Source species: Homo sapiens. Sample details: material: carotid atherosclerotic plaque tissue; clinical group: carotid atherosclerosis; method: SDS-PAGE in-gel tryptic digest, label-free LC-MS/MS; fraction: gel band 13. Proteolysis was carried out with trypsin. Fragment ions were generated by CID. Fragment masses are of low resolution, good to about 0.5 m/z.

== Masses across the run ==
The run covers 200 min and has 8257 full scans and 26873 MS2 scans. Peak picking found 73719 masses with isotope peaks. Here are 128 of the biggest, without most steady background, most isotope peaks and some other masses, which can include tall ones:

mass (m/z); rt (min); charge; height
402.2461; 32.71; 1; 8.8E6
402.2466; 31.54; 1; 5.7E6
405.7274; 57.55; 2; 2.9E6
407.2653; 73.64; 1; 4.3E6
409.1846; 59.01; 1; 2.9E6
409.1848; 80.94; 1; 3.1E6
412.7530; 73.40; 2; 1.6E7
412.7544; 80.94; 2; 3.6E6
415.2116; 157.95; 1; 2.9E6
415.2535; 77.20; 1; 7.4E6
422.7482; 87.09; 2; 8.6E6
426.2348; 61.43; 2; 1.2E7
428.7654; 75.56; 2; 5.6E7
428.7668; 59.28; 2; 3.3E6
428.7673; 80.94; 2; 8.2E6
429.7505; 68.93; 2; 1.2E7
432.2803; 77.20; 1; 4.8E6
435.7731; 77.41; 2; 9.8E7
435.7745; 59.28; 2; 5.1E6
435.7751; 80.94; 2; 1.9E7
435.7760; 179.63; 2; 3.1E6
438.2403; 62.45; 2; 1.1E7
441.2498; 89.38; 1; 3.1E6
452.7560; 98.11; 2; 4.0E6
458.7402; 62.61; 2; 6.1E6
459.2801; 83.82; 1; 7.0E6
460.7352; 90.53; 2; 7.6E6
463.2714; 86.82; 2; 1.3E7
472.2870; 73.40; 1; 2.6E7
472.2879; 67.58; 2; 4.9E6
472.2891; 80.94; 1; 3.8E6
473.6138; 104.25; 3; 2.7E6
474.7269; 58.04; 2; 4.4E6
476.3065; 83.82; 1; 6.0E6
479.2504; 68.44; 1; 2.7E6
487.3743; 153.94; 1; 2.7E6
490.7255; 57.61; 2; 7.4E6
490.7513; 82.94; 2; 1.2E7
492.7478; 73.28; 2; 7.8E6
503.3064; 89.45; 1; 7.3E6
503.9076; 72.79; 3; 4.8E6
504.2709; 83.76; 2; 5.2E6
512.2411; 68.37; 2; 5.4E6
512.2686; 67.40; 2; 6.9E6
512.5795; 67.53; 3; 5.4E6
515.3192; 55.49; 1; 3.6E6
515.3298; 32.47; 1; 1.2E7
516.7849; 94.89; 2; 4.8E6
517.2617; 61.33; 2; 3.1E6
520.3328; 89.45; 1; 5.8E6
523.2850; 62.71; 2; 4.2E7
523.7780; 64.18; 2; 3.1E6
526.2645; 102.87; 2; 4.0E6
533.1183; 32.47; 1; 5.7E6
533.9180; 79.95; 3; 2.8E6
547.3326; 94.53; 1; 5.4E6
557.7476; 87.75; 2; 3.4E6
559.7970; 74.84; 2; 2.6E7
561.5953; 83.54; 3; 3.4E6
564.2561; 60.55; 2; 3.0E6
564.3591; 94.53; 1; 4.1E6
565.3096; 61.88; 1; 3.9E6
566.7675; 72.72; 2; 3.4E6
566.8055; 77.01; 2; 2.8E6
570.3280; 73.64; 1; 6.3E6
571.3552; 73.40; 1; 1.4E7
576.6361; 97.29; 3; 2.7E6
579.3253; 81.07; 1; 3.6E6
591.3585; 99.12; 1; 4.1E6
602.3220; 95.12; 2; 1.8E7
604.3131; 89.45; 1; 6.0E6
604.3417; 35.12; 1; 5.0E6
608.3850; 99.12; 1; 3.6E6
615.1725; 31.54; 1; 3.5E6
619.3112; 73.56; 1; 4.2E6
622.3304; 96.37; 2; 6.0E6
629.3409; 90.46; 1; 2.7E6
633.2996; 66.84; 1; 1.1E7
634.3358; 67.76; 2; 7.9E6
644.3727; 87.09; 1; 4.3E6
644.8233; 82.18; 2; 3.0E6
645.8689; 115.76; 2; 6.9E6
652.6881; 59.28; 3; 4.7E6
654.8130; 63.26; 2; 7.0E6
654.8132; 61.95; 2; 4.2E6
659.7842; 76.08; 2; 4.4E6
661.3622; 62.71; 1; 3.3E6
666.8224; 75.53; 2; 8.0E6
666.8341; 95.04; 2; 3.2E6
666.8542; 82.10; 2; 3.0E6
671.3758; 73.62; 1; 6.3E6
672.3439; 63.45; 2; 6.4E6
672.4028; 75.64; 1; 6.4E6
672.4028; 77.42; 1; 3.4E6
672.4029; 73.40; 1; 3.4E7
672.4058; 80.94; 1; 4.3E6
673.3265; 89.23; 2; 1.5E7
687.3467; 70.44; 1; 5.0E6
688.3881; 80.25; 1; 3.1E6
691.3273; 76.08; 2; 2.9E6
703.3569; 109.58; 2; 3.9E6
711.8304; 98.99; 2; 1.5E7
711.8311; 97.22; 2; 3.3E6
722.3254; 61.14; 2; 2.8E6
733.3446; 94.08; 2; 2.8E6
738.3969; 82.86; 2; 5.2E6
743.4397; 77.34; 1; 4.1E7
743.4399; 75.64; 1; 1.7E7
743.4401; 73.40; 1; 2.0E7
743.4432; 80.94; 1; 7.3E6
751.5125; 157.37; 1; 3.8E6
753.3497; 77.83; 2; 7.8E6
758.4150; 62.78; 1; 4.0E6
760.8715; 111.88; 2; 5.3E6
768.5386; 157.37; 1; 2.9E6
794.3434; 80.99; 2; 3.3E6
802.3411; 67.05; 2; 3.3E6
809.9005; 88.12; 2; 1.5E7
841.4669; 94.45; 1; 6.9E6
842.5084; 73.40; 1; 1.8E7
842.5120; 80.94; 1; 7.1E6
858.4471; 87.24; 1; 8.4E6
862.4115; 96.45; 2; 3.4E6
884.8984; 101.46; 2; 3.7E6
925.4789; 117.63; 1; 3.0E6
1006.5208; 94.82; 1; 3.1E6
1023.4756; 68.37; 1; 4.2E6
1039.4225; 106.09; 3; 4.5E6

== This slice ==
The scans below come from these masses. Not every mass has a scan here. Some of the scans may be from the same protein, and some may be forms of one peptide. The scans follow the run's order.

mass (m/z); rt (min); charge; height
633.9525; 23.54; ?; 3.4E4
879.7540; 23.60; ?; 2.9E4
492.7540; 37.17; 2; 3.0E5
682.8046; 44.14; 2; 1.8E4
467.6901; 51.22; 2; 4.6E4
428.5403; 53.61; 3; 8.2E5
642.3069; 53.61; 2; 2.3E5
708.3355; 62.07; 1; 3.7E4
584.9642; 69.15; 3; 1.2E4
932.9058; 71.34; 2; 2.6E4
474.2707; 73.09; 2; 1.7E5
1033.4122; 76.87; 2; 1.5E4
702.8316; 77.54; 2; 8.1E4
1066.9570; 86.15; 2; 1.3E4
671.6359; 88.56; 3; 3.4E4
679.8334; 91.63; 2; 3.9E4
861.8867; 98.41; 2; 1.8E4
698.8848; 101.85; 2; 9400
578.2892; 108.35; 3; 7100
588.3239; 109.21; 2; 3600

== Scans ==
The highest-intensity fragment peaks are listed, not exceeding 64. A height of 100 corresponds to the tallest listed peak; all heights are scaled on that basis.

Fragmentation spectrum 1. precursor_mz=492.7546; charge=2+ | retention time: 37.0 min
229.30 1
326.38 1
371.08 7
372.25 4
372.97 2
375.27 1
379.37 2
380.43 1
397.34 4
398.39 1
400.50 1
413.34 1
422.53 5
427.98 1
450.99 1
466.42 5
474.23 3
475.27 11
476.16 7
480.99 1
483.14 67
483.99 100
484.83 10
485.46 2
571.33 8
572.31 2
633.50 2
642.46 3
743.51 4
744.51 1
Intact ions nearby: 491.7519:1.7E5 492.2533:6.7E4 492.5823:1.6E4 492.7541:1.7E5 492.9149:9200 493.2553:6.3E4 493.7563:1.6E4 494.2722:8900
Proposed sequence: QITASSSYK 0.95
Ion assignments: 379.37 = y3-H2O, 466.42 = y4-H2O, 483.99 = parent-H2O(2+), 642.46 = y6, 743.51 = y7, 744.51 = y7 isotope

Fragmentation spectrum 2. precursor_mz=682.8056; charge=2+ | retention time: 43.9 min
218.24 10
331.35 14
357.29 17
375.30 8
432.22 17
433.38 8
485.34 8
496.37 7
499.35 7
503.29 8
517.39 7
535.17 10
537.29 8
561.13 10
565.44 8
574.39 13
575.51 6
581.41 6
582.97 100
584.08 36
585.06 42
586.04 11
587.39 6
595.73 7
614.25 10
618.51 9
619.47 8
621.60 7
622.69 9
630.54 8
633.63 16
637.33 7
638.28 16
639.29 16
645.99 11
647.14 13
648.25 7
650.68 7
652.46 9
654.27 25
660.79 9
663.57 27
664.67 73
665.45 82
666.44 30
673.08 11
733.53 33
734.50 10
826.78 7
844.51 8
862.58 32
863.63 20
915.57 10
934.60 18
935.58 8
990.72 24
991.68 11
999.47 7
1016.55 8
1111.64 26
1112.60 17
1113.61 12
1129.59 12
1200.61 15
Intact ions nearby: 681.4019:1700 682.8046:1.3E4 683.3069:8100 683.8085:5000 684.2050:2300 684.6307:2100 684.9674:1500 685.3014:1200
Proposed sequence: EAC[Propionamide]QEDDATIAK 0.75
Ion assignments: 218.24 = y2, 331.35 = y3, 357.29 = b3-H2O, 375.30 = b3, 485.34 = b4-H2O, 503.29 = b4, 582.97 = y10(2+), 614.25 = b5-H2O, 618.51 = y6, 733.53 = y7, 734.50 = y7 isotope, 862.58 = y8, 863.63 = y8 isotope, 915.57 = b8-H2O, 990.72 = y9, 991.68 = y9 isotope, 1016.55 = b9-H2O, 1129.59 = b10-H2O, 1200.61 = b11-H2O

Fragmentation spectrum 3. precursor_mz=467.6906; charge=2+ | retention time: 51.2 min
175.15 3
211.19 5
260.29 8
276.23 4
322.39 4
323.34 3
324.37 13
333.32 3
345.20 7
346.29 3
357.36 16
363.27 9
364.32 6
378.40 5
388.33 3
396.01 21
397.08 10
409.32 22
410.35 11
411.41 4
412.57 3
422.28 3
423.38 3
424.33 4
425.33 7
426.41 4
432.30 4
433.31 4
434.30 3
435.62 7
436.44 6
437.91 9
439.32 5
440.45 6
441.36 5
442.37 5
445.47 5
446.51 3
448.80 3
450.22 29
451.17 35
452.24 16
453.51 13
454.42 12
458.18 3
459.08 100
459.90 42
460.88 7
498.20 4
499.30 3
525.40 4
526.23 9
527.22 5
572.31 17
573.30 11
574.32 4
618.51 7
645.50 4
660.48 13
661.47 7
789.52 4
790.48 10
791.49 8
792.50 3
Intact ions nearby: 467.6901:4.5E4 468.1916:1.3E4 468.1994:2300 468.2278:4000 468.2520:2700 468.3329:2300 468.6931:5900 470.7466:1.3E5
Proposed sequence: DC[Carbamidomethyl]SSYFR 0.95
Ion assignments: 175.15 = y1, 276.23 = b2, 322.39 = y2, 345.20 = b3-H2O, 363.27 = b3, 432.30 = b4-H2O, 450.22 = b4, 459.08 = parent-H2O(2+), 572.31 = y4

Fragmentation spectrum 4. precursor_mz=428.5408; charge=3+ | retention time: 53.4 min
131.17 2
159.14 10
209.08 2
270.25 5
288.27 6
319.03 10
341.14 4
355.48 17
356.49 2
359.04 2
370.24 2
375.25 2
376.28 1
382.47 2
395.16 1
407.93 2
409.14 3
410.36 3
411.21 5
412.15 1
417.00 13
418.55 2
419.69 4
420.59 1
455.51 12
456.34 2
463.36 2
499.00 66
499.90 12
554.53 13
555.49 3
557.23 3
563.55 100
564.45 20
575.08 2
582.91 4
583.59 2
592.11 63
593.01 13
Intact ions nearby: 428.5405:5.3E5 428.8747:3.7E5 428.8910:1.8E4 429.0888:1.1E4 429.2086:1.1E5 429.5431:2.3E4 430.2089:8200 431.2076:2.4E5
Proposed sequence: TGESAEFVC[Carbamidomethyl]KR 0.99
Ion assignments: 159.14 = b2, 270.25 = b3-H2O, 355.48 = y5(2+), 419.69 = y6(2+), 455.51 = y7(2+), 499.00 = y8(2+), 554.53 = y9-H2O(2+), 557.23 = b6-H2O, 563.55 = y9(2+), 582.91 = y10-H2O(2+), 592.11 = y10(2+)

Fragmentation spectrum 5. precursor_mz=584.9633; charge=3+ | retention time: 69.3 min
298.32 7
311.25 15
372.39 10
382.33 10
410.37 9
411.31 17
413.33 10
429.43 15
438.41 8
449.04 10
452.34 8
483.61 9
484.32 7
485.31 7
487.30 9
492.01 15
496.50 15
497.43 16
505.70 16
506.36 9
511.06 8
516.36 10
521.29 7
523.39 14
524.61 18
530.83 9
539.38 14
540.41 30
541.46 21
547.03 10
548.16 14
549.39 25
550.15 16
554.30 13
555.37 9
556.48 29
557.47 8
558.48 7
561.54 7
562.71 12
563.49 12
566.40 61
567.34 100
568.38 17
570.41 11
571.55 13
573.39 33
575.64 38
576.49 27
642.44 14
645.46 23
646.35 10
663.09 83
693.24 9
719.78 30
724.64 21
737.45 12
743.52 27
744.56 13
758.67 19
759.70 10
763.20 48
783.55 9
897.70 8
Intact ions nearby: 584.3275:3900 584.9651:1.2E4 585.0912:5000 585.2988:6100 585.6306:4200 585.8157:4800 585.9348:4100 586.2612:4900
Proposed sequence: NNSIPDKQITASSSYK 0.99
Ion assignments: 484.32 = y4, 505.70 = b9(2+), 556.48 = b10(2+), 642.44 = y6, 663.09 = y12(2+), 719.78 = y13(2+), 743.52 = y7, 744.56 = y7 isotope, 763.20 = y14(2+)

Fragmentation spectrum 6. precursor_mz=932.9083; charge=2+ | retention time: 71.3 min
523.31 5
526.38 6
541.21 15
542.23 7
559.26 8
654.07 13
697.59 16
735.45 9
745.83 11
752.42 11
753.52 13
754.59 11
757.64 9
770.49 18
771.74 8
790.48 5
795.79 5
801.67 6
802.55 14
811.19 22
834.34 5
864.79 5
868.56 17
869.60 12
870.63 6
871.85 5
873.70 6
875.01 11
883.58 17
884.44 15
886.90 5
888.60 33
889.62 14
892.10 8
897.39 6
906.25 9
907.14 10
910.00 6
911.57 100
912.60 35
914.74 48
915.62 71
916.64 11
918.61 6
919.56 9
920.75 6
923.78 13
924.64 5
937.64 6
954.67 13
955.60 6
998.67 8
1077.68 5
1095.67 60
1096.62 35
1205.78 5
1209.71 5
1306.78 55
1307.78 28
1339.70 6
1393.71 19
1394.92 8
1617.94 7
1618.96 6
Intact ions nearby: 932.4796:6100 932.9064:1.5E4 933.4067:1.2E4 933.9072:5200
Proposed sequence: EDLNSPNPSPGGC[Propionamide]YDTK 0.70
Ion assignments: 526.38 = y4, 559.26 = b5, 654.07 = y12(2+), 697.59 = y13(2+), 752.42 = b7-H2O, 753.52 = b7-NH3, 757.64 = y6, 770.49 = b7, 811.19 = y15(2+), 868.56 = y16(2+), 911.57 = y8, 912.60 = y8 isotope, 937.64 = b9-NH3, 954.67 = b9, 955.60 = b9 isotope, 998.67 = y9, 1077.68 = y10-H2O, 1095.67 = y10, 1096.62 = y10 isotope, 1209.71 = y11, 1306.78 = y12, 1307.78 = y12 isotope, 1339.70 = b13, 1393.71 = y13, 1617.94 = b15, 1618.96 = b15 isotope

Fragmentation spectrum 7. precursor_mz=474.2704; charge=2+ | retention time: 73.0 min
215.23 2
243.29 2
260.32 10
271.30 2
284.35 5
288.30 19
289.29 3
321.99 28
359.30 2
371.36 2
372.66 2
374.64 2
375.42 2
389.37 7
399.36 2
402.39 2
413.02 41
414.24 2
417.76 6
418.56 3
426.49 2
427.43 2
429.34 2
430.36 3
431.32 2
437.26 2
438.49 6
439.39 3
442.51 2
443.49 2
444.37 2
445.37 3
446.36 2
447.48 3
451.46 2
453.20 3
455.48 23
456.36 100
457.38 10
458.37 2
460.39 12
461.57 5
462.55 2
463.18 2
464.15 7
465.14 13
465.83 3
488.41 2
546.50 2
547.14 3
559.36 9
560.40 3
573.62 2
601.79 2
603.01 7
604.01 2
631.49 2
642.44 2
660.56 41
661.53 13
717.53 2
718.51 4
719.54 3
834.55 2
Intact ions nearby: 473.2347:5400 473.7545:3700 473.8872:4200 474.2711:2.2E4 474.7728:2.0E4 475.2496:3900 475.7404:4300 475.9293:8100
Proposed sequence: IM[Oxidation]KAQ[Deamidated]ALR 0.95
Ion assignments: 243.29 = b2-H2O, 271.30 = y2-NH3, 288.30 = y2, 359.30 = y3, 371.36 = b3-H2O, 389.37 = b3, 460.39 = b4, 461.57 = b4 isotope, 465.14 = parent-H2O(2+), 559.36 = y5, 560.40 = y5 isotope, 642.44 = b6-H2O, 660.56 = b6, 661.53 = b6 isotope

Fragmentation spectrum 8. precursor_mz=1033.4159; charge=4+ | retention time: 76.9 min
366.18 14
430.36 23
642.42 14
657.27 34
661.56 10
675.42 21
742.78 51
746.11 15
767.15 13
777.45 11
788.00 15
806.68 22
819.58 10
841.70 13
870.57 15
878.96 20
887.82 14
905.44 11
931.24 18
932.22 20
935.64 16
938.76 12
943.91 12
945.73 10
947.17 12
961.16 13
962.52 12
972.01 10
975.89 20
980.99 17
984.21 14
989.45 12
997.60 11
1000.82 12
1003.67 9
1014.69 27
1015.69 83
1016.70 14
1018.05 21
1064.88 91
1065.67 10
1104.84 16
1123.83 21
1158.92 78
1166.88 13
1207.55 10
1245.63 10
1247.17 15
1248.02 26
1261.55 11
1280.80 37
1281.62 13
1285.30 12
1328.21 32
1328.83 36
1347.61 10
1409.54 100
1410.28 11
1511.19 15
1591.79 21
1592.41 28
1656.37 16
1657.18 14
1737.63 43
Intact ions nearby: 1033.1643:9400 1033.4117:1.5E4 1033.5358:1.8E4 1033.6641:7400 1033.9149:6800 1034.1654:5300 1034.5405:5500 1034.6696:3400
Proposed sequence: FC[Carbamidomethyl]RPRDDFFGHYAC[Carbamidomethyl]DQNGNKTC[Carbamidomethyl]MEGWM[Oxidation]GPEC[Carbamidomethyl]NR picked at isotope +2 0.30
Ion assignments: 657.27 = y5-H2O, 675.42 = y5, 972.01 = y16(2+), 1280.80 = b31(3+), 1285.30 = b21-H2O(2+), 1328.21 = y32(3+), 1347.61 = y22(2+), 1591.79 = y26(2+)

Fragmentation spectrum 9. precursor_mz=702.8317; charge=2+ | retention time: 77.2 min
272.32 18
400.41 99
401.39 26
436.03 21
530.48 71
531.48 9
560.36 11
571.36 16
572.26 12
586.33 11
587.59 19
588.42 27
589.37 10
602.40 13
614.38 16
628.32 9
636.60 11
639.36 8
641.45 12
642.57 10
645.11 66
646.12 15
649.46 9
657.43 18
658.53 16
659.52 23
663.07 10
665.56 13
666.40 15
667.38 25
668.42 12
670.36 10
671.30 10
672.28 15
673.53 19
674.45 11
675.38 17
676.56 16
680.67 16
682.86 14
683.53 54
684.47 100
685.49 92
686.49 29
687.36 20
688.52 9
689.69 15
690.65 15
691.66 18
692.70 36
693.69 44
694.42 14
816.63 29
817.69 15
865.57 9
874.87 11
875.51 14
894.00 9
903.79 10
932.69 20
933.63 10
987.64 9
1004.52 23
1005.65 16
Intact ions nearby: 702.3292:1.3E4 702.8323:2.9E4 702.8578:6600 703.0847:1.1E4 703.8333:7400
Proposed sequence: DDLQ[Deamidated]GAQSEIEAK 0.50 or DNDGWLTSDPRK picked at isotope +1 0.05
More than one peptide fits the precursor and some of the fragments.
Ion assignments for the leading candidate: 530.48 = b5, 531.48 = b5 isotope, 693.69 = parent-H2O(2+), 816.63 = b8, 817.69 = b8 isotope, 875.51 = y8, 932.69 = y9, 933.63 = y9 isotope

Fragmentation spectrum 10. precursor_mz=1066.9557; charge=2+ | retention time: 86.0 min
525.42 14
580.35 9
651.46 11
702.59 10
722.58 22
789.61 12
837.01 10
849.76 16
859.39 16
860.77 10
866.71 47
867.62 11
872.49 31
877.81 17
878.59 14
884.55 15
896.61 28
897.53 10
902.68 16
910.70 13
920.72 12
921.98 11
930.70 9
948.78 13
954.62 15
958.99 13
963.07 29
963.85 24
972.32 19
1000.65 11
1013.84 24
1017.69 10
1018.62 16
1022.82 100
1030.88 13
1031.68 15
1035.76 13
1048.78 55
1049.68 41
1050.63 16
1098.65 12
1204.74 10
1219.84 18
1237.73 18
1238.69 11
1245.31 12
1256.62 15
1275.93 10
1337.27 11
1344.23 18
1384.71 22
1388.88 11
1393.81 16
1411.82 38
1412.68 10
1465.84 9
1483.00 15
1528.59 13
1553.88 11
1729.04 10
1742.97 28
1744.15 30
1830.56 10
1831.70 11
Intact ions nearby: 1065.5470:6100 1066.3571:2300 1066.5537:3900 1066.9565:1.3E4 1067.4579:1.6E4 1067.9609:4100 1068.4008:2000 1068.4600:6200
Proposed sequence: GGSYSQAAC[Propionamide]SDSAQGSDVSLTA 0.40
Ion assignments: 580.35 = b6, 651.46 = b7, 722.58 = b8, 877.81 = y9, 896.61 = b9, 897.53 = b9 isotope, 930.70 = y10-H2O, 948.78 = y10, 1017.69 = y11-H2O, 1018.62 = y11-NH3, 1035.76 = y11, 1098.65 = b11, 1219.84 = y13-H2O, 1237.73 = y13, 1256.62 = b13, 1384.71 = b14, 1393.81 = y14-H2O, 1411.82 = y14, 1412.68 = y14 isotope, 1465.84 = y15-NH3, 1483.00 = y15, 1553.88 = y16, 1742.97 = b18, 1744.15 = b18 isotope

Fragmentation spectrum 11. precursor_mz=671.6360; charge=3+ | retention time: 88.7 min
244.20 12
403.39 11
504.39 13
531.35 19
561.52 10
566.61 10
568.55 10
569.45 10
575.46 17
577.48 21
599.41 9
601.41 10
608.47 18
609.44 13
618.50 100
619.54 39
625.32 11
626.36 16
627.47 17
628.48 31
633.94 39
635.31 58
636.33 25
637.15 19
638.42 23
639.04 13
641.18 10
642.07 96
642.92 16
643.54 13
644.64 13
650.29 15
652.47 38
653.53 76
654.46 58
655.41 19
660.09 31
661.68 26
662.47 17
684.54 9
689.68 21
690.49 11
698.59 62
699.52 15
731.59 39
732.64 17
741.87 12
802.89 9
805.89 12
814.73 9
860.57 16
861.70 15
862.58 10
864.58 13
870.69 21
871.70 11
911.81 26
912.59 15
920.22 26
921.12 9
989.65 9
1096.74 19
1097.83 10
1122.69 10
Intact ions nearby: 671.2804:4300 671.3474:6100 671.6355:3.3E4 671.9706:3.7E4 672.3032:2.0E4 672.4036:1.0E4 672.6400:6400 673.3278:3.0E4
Proposed sequence: NPC[Propionamide]HNGGLC[Carbamidomethyl]EEISQEVR 0.70
Ion assignments: 403.39 = y3, 531.35 = y4, 575.46 = y9(2+), 577.48 = b10(2+), 601.41 = y5-NH3 or y15(3+), 618.50 = y5, 619.54 = y5 isotope, 633.94 = y16(3+), 642.07 = b11(2+), 660.09 = y11(2+), 698.59 = b12(2+), 731.59 = y6, 732.64 = y6 isotope, 741.87 = b13(2+), 814.73 = y14(2+), 860.57 = y7, 864.58 = b8, 870.69 = b15(2+), 920.22 = b16(2+), 989.65 = y8

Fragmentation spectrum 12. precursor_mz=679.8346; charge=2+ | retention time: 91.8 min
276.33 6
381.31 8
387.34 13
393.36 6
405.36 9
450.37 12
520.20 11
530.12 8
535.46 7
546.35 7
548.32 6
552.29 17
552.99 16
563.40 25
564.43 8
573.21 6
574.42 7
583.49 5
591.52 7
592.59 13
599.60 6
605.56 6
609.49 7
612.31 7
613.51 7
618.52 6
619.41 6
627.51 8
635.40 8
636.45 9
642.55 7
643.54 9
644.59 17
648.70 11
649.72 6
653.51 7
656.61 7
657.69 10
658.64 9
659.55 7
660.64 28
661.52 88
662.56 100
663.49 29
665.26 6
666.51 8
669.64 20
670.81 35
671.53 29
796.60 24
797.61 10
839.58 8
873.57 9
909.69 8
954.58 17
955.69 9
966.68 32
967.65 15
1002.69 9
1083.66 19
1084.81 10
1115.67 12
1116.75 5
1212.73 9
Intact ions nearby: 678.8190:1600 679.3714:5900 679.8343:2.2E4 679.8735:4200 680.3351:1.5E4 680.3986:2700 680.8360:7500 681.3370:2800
Proposed sequence: [Formyl]-INHGILYDEEK 0.85
Ion assignments: 276.33 = y2, 387.34 = y3-H2O, 393.36 = b3, 405.36 = y3, 450.37 = b4, 535.46 = a5, 546.35 = b5-NH3, 563.40 = b5, 564.43 = b5 isotope, 609.49 = y10(2+), 670.81 = parent-H2O(2+), 796.60 = y6, 797.61 = y6 isotope, 839.58 = b7, 909.69 = y7, 954.58 = b8, 955.69 = b8 isotope, 966.68 = y8, 967.65 = y8 isotope, 1083.66 = b9, 1084.81 = b9 isotope, 1212.73 = b10

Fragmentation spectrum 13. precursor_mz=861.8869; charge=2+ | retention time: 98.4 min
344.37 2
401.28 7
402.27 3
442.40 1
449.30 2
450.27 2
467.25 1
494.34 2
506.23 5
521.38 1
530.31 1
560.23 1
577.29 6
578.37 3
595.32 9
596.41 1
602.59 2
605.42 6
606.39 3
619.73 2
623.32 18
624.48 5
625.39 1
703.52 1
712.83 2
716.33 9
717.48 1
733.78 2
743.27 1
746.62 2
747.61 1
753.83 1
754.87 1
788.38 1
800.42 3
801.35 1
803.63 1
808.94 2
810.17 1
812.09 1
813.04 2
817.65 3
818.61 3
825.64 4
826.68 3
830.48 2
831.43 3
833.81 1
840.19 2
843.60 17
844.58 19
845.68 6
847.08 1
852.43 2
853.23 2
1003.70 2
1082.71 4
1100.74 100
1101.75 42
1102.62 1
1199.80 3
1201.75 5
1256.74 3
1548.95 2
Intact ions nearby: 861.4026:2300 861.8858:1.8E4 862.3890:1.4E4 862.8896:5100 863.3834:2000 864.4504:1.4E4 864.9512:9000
Proposed sequence: EYC[Propionamide]GVPGDGDEELLR 0.90
Ion assignments: 401.28 = y3, 506.23 = b4-H2O, 595.32 = a5, 605.42 = b5-H2O, 606.39 = b5-H2O isotope, 623.32 = b5, 624.48 = b5 isotope, 716.33 = y13(2+), 831.43 = y7, 1082.71 = y10-H2O, 1100.74 = y10, 1101.75 = y10 isotope, 1199.80 = y11, 1256.74 = y12

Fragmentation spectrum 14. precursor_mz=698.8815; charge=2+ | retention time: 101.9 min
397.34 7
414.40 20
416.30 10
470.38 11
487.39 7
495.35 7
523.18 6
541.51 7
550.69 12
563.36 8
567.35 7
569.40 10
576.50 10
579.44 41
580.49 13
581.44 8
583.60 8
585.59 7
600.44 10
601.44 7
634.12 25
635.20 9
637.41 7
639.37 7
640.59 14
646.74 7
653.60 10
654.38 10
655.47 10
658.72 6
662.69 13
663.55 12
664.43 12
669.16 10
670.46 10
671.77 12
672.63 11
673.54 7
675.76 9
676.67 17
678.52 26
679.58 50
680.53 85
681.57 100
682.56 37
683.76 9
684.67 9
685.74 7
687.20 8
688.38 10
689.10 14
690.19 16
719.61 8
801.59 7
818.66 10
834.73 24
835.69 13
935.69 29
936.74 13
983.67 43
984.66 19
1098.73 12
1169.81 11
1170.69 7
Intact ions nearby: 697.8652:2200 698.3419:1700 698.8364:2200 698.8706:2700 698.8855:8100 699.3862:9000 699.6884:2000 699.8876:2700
Proposed sequence: LNAYTGVVYLQR 0.99
Ion assignments: 416.30 = y3, 563.36 = b5, 579.44 = y4, 580.49 = y4 isotope, 585.59 = y10(2+), 678.52 = y5, 690.19 = parent-H2O(2+), 719.61 = b7, 801.59 = b8-NH3, 818.66 = b8, 834.73 = y7, 835.69 = y7 isotope, 935.69 = y8, 936.74 = y8 isotope, 1098.73 = y9, 1169.81 = y10, 1170.69 = y10 isotope

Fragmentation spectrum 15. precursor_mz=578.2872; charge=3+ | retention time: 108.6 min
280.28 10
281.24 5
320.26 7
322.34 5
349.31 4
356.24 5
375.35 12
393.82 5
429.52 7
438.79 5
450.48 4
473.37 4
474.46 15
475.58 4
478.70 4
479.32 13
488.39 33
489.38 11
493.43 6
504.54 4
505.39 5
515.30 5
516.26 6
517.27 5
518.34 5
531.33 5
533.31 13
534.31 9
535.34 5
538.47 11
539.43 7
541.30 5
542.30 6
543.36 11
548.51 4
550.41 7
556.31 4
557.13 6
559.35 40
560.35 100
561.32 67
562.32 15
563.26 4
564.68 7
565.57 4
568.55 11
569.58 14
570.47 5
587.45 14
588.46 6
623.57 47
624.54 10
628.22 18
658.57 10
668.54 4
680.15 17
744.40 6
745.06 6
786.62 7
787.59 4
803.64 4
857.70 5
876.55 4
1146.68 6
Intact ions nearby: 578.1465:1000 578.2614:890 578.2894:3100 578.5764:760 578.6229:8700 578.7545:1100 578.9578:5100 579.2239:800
Proposed sequence: GWEEGVAQMSVGQRAK 0.90
Ion assignments: 280.28 = y5(2+) or b5(2+), 538.47 = y10(2+) or b10(2+), 559.35 = b5 or y5, 658.57 = y6, 876.55 = y8

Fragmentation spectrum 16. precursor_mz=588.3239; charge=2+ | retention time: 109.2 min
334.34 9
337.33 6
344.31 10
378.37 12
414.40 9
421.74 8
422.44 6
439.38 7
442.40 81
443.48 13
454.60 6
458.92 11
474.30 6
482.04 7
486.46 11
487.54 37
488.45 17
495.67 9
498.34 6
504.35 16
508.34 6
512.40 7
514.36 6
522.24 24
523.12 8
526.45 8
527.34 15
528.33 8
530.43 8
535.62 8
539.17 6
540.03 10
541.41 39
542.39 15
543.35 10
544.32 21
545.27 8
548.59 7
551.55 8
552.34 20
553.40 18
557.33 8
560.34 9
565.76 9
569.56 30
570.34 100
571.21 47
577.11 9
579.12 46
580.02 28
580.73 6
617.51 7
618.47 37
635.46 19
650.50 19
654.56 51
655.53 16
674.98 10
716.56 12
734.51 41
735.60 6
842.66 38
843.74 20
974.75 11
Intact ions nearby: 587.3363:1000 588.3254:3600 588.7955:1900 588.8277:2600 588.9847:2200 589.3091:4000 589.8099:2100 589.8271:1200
Proposed sequence: GDYSVLVPGLR 0.90
Ion assignments: 442.40 = y4, 443.48 = y4 isotope, 504.35 = b5-H2O, 522.24 = b5, 523.12 = b5 isotope, 541.41 = y5, 542.39 = y5 isotope, 579.12 = parent-H2O(2+), 617.51 = b6-H2O, 635.46 = b6, 654.56 = y6, 655.53 = y6 isotope, 716.56 = b7-H2O, 734.51 = b7

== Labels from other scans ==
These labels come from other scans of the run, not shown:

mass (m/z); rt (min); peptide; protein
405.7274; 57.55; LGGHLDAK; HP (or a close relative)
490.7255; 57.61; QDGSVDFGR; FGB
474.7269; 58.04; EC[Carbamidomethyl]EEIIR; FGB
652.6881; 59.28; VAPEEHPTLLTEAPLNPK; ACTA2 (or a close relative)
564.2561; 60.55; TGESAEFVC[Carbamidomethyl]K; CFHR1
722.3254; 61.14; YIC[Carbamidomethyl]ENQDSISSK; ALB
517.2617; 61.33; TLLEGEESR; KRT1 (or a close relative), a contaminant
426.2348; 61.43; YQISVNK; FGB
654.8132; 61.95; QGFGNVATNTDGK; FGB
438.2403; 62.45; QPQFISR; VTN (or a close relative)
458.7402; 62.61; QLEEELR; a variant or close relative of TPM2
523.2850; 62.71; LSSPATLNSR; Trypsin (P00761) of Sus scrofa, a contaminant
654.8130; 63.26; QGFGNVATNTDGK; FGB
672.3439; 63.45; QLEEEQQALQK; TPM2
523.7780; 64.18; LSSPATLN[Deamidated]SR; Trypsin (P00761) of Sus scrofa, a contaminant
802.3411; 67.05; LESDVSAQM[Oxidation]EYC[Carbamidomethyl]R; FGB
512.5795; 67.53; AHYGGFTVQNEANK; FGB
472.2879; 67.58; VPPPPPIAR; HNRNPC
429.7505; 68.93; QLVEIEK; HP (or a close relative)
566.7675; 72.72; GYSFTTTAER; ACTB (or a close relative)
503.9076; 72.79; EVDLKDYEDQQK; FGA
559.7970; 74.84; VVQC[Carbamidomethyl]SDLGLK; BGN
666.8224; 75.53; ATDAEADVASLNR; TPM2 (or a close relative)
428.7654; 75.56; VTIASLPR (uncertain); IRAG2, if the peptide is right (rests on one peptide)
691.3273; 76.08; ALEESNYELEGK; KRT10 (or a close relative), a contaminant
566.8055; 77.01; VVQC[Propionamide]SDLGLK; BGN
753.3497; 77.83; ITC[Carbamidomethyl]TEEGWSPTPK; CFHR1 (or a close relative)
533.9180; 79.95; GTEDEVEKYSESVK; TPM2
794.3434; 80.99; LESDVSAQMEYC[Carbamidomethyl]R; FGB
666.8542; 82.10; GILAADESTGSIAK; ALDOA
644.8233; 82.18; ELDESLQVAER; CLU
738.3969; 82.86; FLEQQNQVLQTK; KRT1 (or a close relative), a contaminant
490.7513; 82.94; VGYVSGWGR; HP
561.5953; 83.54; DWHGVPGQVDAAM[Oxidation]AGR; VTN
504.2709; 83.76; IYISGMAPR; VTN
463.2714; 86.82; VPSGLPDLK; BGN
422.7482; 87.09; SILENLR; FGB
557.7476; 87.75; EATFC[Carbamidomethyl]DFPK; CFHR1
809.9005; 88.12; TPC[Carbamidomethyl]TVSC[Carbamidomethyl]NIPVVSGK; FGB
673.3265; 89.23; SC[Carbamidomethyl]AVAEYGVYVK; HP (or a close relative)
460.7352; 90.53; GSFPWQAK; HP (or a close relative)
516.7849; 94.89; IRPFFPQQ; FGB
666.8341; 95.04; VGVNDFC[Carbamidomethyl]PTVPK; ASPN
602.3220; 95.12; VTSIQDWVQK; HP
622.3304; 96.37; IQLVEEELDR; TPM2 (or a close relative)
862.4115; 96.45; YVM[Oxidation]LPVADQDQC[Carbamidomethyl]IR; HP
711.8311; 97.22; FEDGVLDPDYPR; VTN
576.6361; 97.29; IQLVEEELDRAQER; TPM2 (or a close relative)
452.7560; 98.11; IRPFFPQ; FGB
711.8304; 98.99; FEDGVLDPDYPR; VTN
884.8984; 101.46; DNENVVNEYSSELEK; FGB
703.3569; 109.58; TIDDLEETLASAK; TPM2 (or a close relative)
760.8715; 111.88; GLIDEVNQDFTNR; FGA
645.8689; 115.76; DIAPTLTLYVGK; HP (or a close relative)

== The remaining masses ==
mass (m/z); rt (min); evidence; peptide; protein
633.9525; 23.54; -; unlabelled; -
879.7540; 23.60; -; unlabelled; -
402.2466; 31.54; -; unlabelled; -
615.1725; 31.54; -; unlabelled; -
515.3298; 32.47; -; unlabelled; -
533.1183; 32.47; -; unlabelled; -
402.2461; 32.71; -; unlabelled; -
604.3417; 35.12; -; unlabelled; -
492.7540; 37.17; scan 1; QITASSSYK; MFGE8
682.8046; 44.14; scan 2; EAC[Propionamide]QEDDATIAK (uncertain); HAPLN3, if the peptide is right
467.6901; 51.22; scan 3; DC[Carbamidomethyl]SSYFR; LRP1
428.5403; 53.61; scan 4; TGESAEFVC[Carbamidomethyl]KR; CFHR1
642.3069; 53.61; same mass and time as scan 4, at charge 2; TGESAEFVC[Carbamidomethyl]KR; CFHR1
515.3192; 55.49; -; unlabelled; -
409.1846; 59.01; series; likely a PEG-type polymer or detergent, in a series with steps of C2H4O; -
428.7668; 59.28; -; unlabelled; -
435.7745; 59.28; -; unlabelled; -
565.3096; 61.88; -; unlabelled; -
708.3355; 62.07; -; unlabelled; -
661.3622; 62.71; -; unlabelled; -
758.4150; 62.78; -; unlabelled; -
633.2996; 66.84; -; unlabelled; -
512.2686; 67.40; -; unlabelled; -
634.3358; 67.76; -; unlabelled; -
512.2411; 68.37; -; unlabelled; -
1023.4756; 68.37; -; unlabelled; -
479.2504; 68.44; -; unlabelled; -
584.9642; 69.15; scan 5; NNSIPDKQITASSSYK; MFGE8
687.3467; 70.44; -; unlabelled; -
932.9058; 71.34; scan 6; EDLNSPNPSPGGC[Propionamide]YDTK (uncertain); PLBD1, if the peptide is right
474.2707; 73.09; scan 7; IM[Oxidation]KAQ[Deamidated]ALR; HSP90AA1 (or a close relative)
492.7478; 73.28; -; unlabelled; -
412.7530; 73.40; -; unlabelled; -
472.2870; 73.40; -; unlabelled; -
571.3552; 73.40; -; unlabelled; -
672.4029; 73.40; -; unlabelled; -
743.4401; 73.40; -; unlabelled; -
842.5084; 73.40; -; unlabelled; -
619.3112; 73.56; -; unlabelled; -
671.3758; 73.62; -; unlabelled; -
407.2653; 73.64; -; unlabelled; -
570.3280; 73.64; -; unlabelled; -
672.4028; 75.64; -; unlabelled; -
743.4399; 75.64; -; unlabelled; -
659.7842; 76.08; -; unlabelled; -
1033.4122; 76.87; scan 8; FC[Carbamidomethyl]RPRDDFFGHYAC[Carbamidomethyl]DQNGNKTC[Carbamidomethyl]MEGWM[Oxidation]GPEC[Carbamidomethyl]NR picked at isotope +2 (only a guess); -
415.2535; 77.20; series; likely a PEG-type polymer or detergent, in a series with steps of C2H4O; -
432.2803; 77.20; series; likely a PEG-type polymer or detergent, in a series with steps of C2H4O; -
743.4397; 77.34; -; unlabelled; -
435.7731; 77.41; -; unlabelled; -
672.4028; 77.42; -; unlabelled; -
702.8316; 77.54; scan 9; DDLQ[Deamidated]GAQSEIEAK (uncertain); SLMAP, if the peptide is right
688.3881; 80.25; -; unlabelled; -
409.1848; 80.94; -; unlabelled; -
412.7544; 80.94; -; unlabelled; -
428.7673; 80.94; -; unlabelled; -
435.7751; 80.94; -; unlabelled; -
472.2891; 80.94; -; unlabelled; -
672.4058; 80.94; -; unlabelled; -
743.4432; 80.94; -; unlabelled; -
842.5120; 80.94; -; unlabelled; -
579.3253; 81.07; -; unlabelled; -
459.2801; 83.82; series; likely a PEG-type polymer or detergent, in a series with steps of C2H4O; -
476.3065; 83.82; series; likely a PEG-type polymer or detergent, in a series with steps of C2H4O; -
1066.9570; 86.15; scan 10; GGSYSQAAC[Propionamide]SDSAQGSDVSLTA (only a guess); HLA-B, if the peptide is right
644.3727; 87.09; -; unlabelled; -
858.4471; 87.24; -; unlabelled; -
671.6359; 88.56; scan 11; NPC[Propionamide]HNGGLC[Carbamidomethyl]EEISQEVR (uncertain); MFGE8, if the peptide is right
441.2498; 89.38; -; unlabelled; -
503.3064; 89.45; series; likely a PEG-type polymer or detergent, in a series with steps of C2H4O; -
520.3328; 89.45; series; likely a PEG-type polymer or detergent, in a series with steps of C2H4O; -
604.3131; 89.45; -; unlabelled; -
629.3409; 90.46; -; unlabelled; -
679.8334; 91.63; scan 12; [Formyl]-INHGILYDEEK; CFHR1 (or a close relative)
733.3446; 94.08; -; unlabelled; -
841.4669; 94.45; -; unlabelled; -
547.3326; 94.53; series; likely a PEG-type polymer or detergent, in a series with steps of C2H4O; -
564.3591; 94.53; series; likely a PEG-type polymer or detergent, in a series with steps of C2H4O; -
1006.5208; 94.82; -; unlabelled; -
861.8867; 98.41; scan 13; EYC[Propionamide]GVPGDGDEELLR; AMBP
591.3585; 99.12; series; likely a PEG-type polymer or detergent, in a series with steps of C2H4O; -
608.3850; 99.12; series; likely a PEG-type polymer or detergent, in a series with steps of C2H4O; -
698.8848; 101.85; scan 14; LNAYTGVVYLQR; FBLN2
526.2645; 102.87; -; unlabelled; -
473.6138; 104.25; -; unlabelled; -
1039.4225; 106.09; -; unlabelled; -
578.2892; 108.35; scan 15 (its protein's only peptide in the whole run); GWEEGVAQMSVGQRAK; FKBP1A (rests on one peptide)
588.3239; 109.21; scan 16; GDYSVLVPGLR; LRP1
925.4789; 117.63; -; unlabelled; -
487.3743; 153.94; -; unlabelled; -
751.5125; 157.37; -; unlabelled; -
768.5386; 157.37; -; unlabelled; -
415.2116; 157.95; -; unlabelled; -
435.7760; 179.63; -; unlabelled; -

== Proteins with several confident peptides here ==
- Scans 1 and 5: 2 peptides of Lactadherin (MFGE8, Q08431). These scans cover residues 238-253 of its 387 residues. Scan 11 may belong here too.
- Scans 3 and 16: 2 peptides of Prolow-density lipoprotein receptor-related protein 1 (LRP1, Q07954). These scans cover residues 1287-1297 and 2643-2649 of its 4544 residues.
- Scans 4 and 12: 2 peptides of Complement factor H-related protein 1 (CFHR1, Q03591). These scans cover residues 28-38 and 292-302 of its 330 residues. 1 of the peptides could also come from a close relative.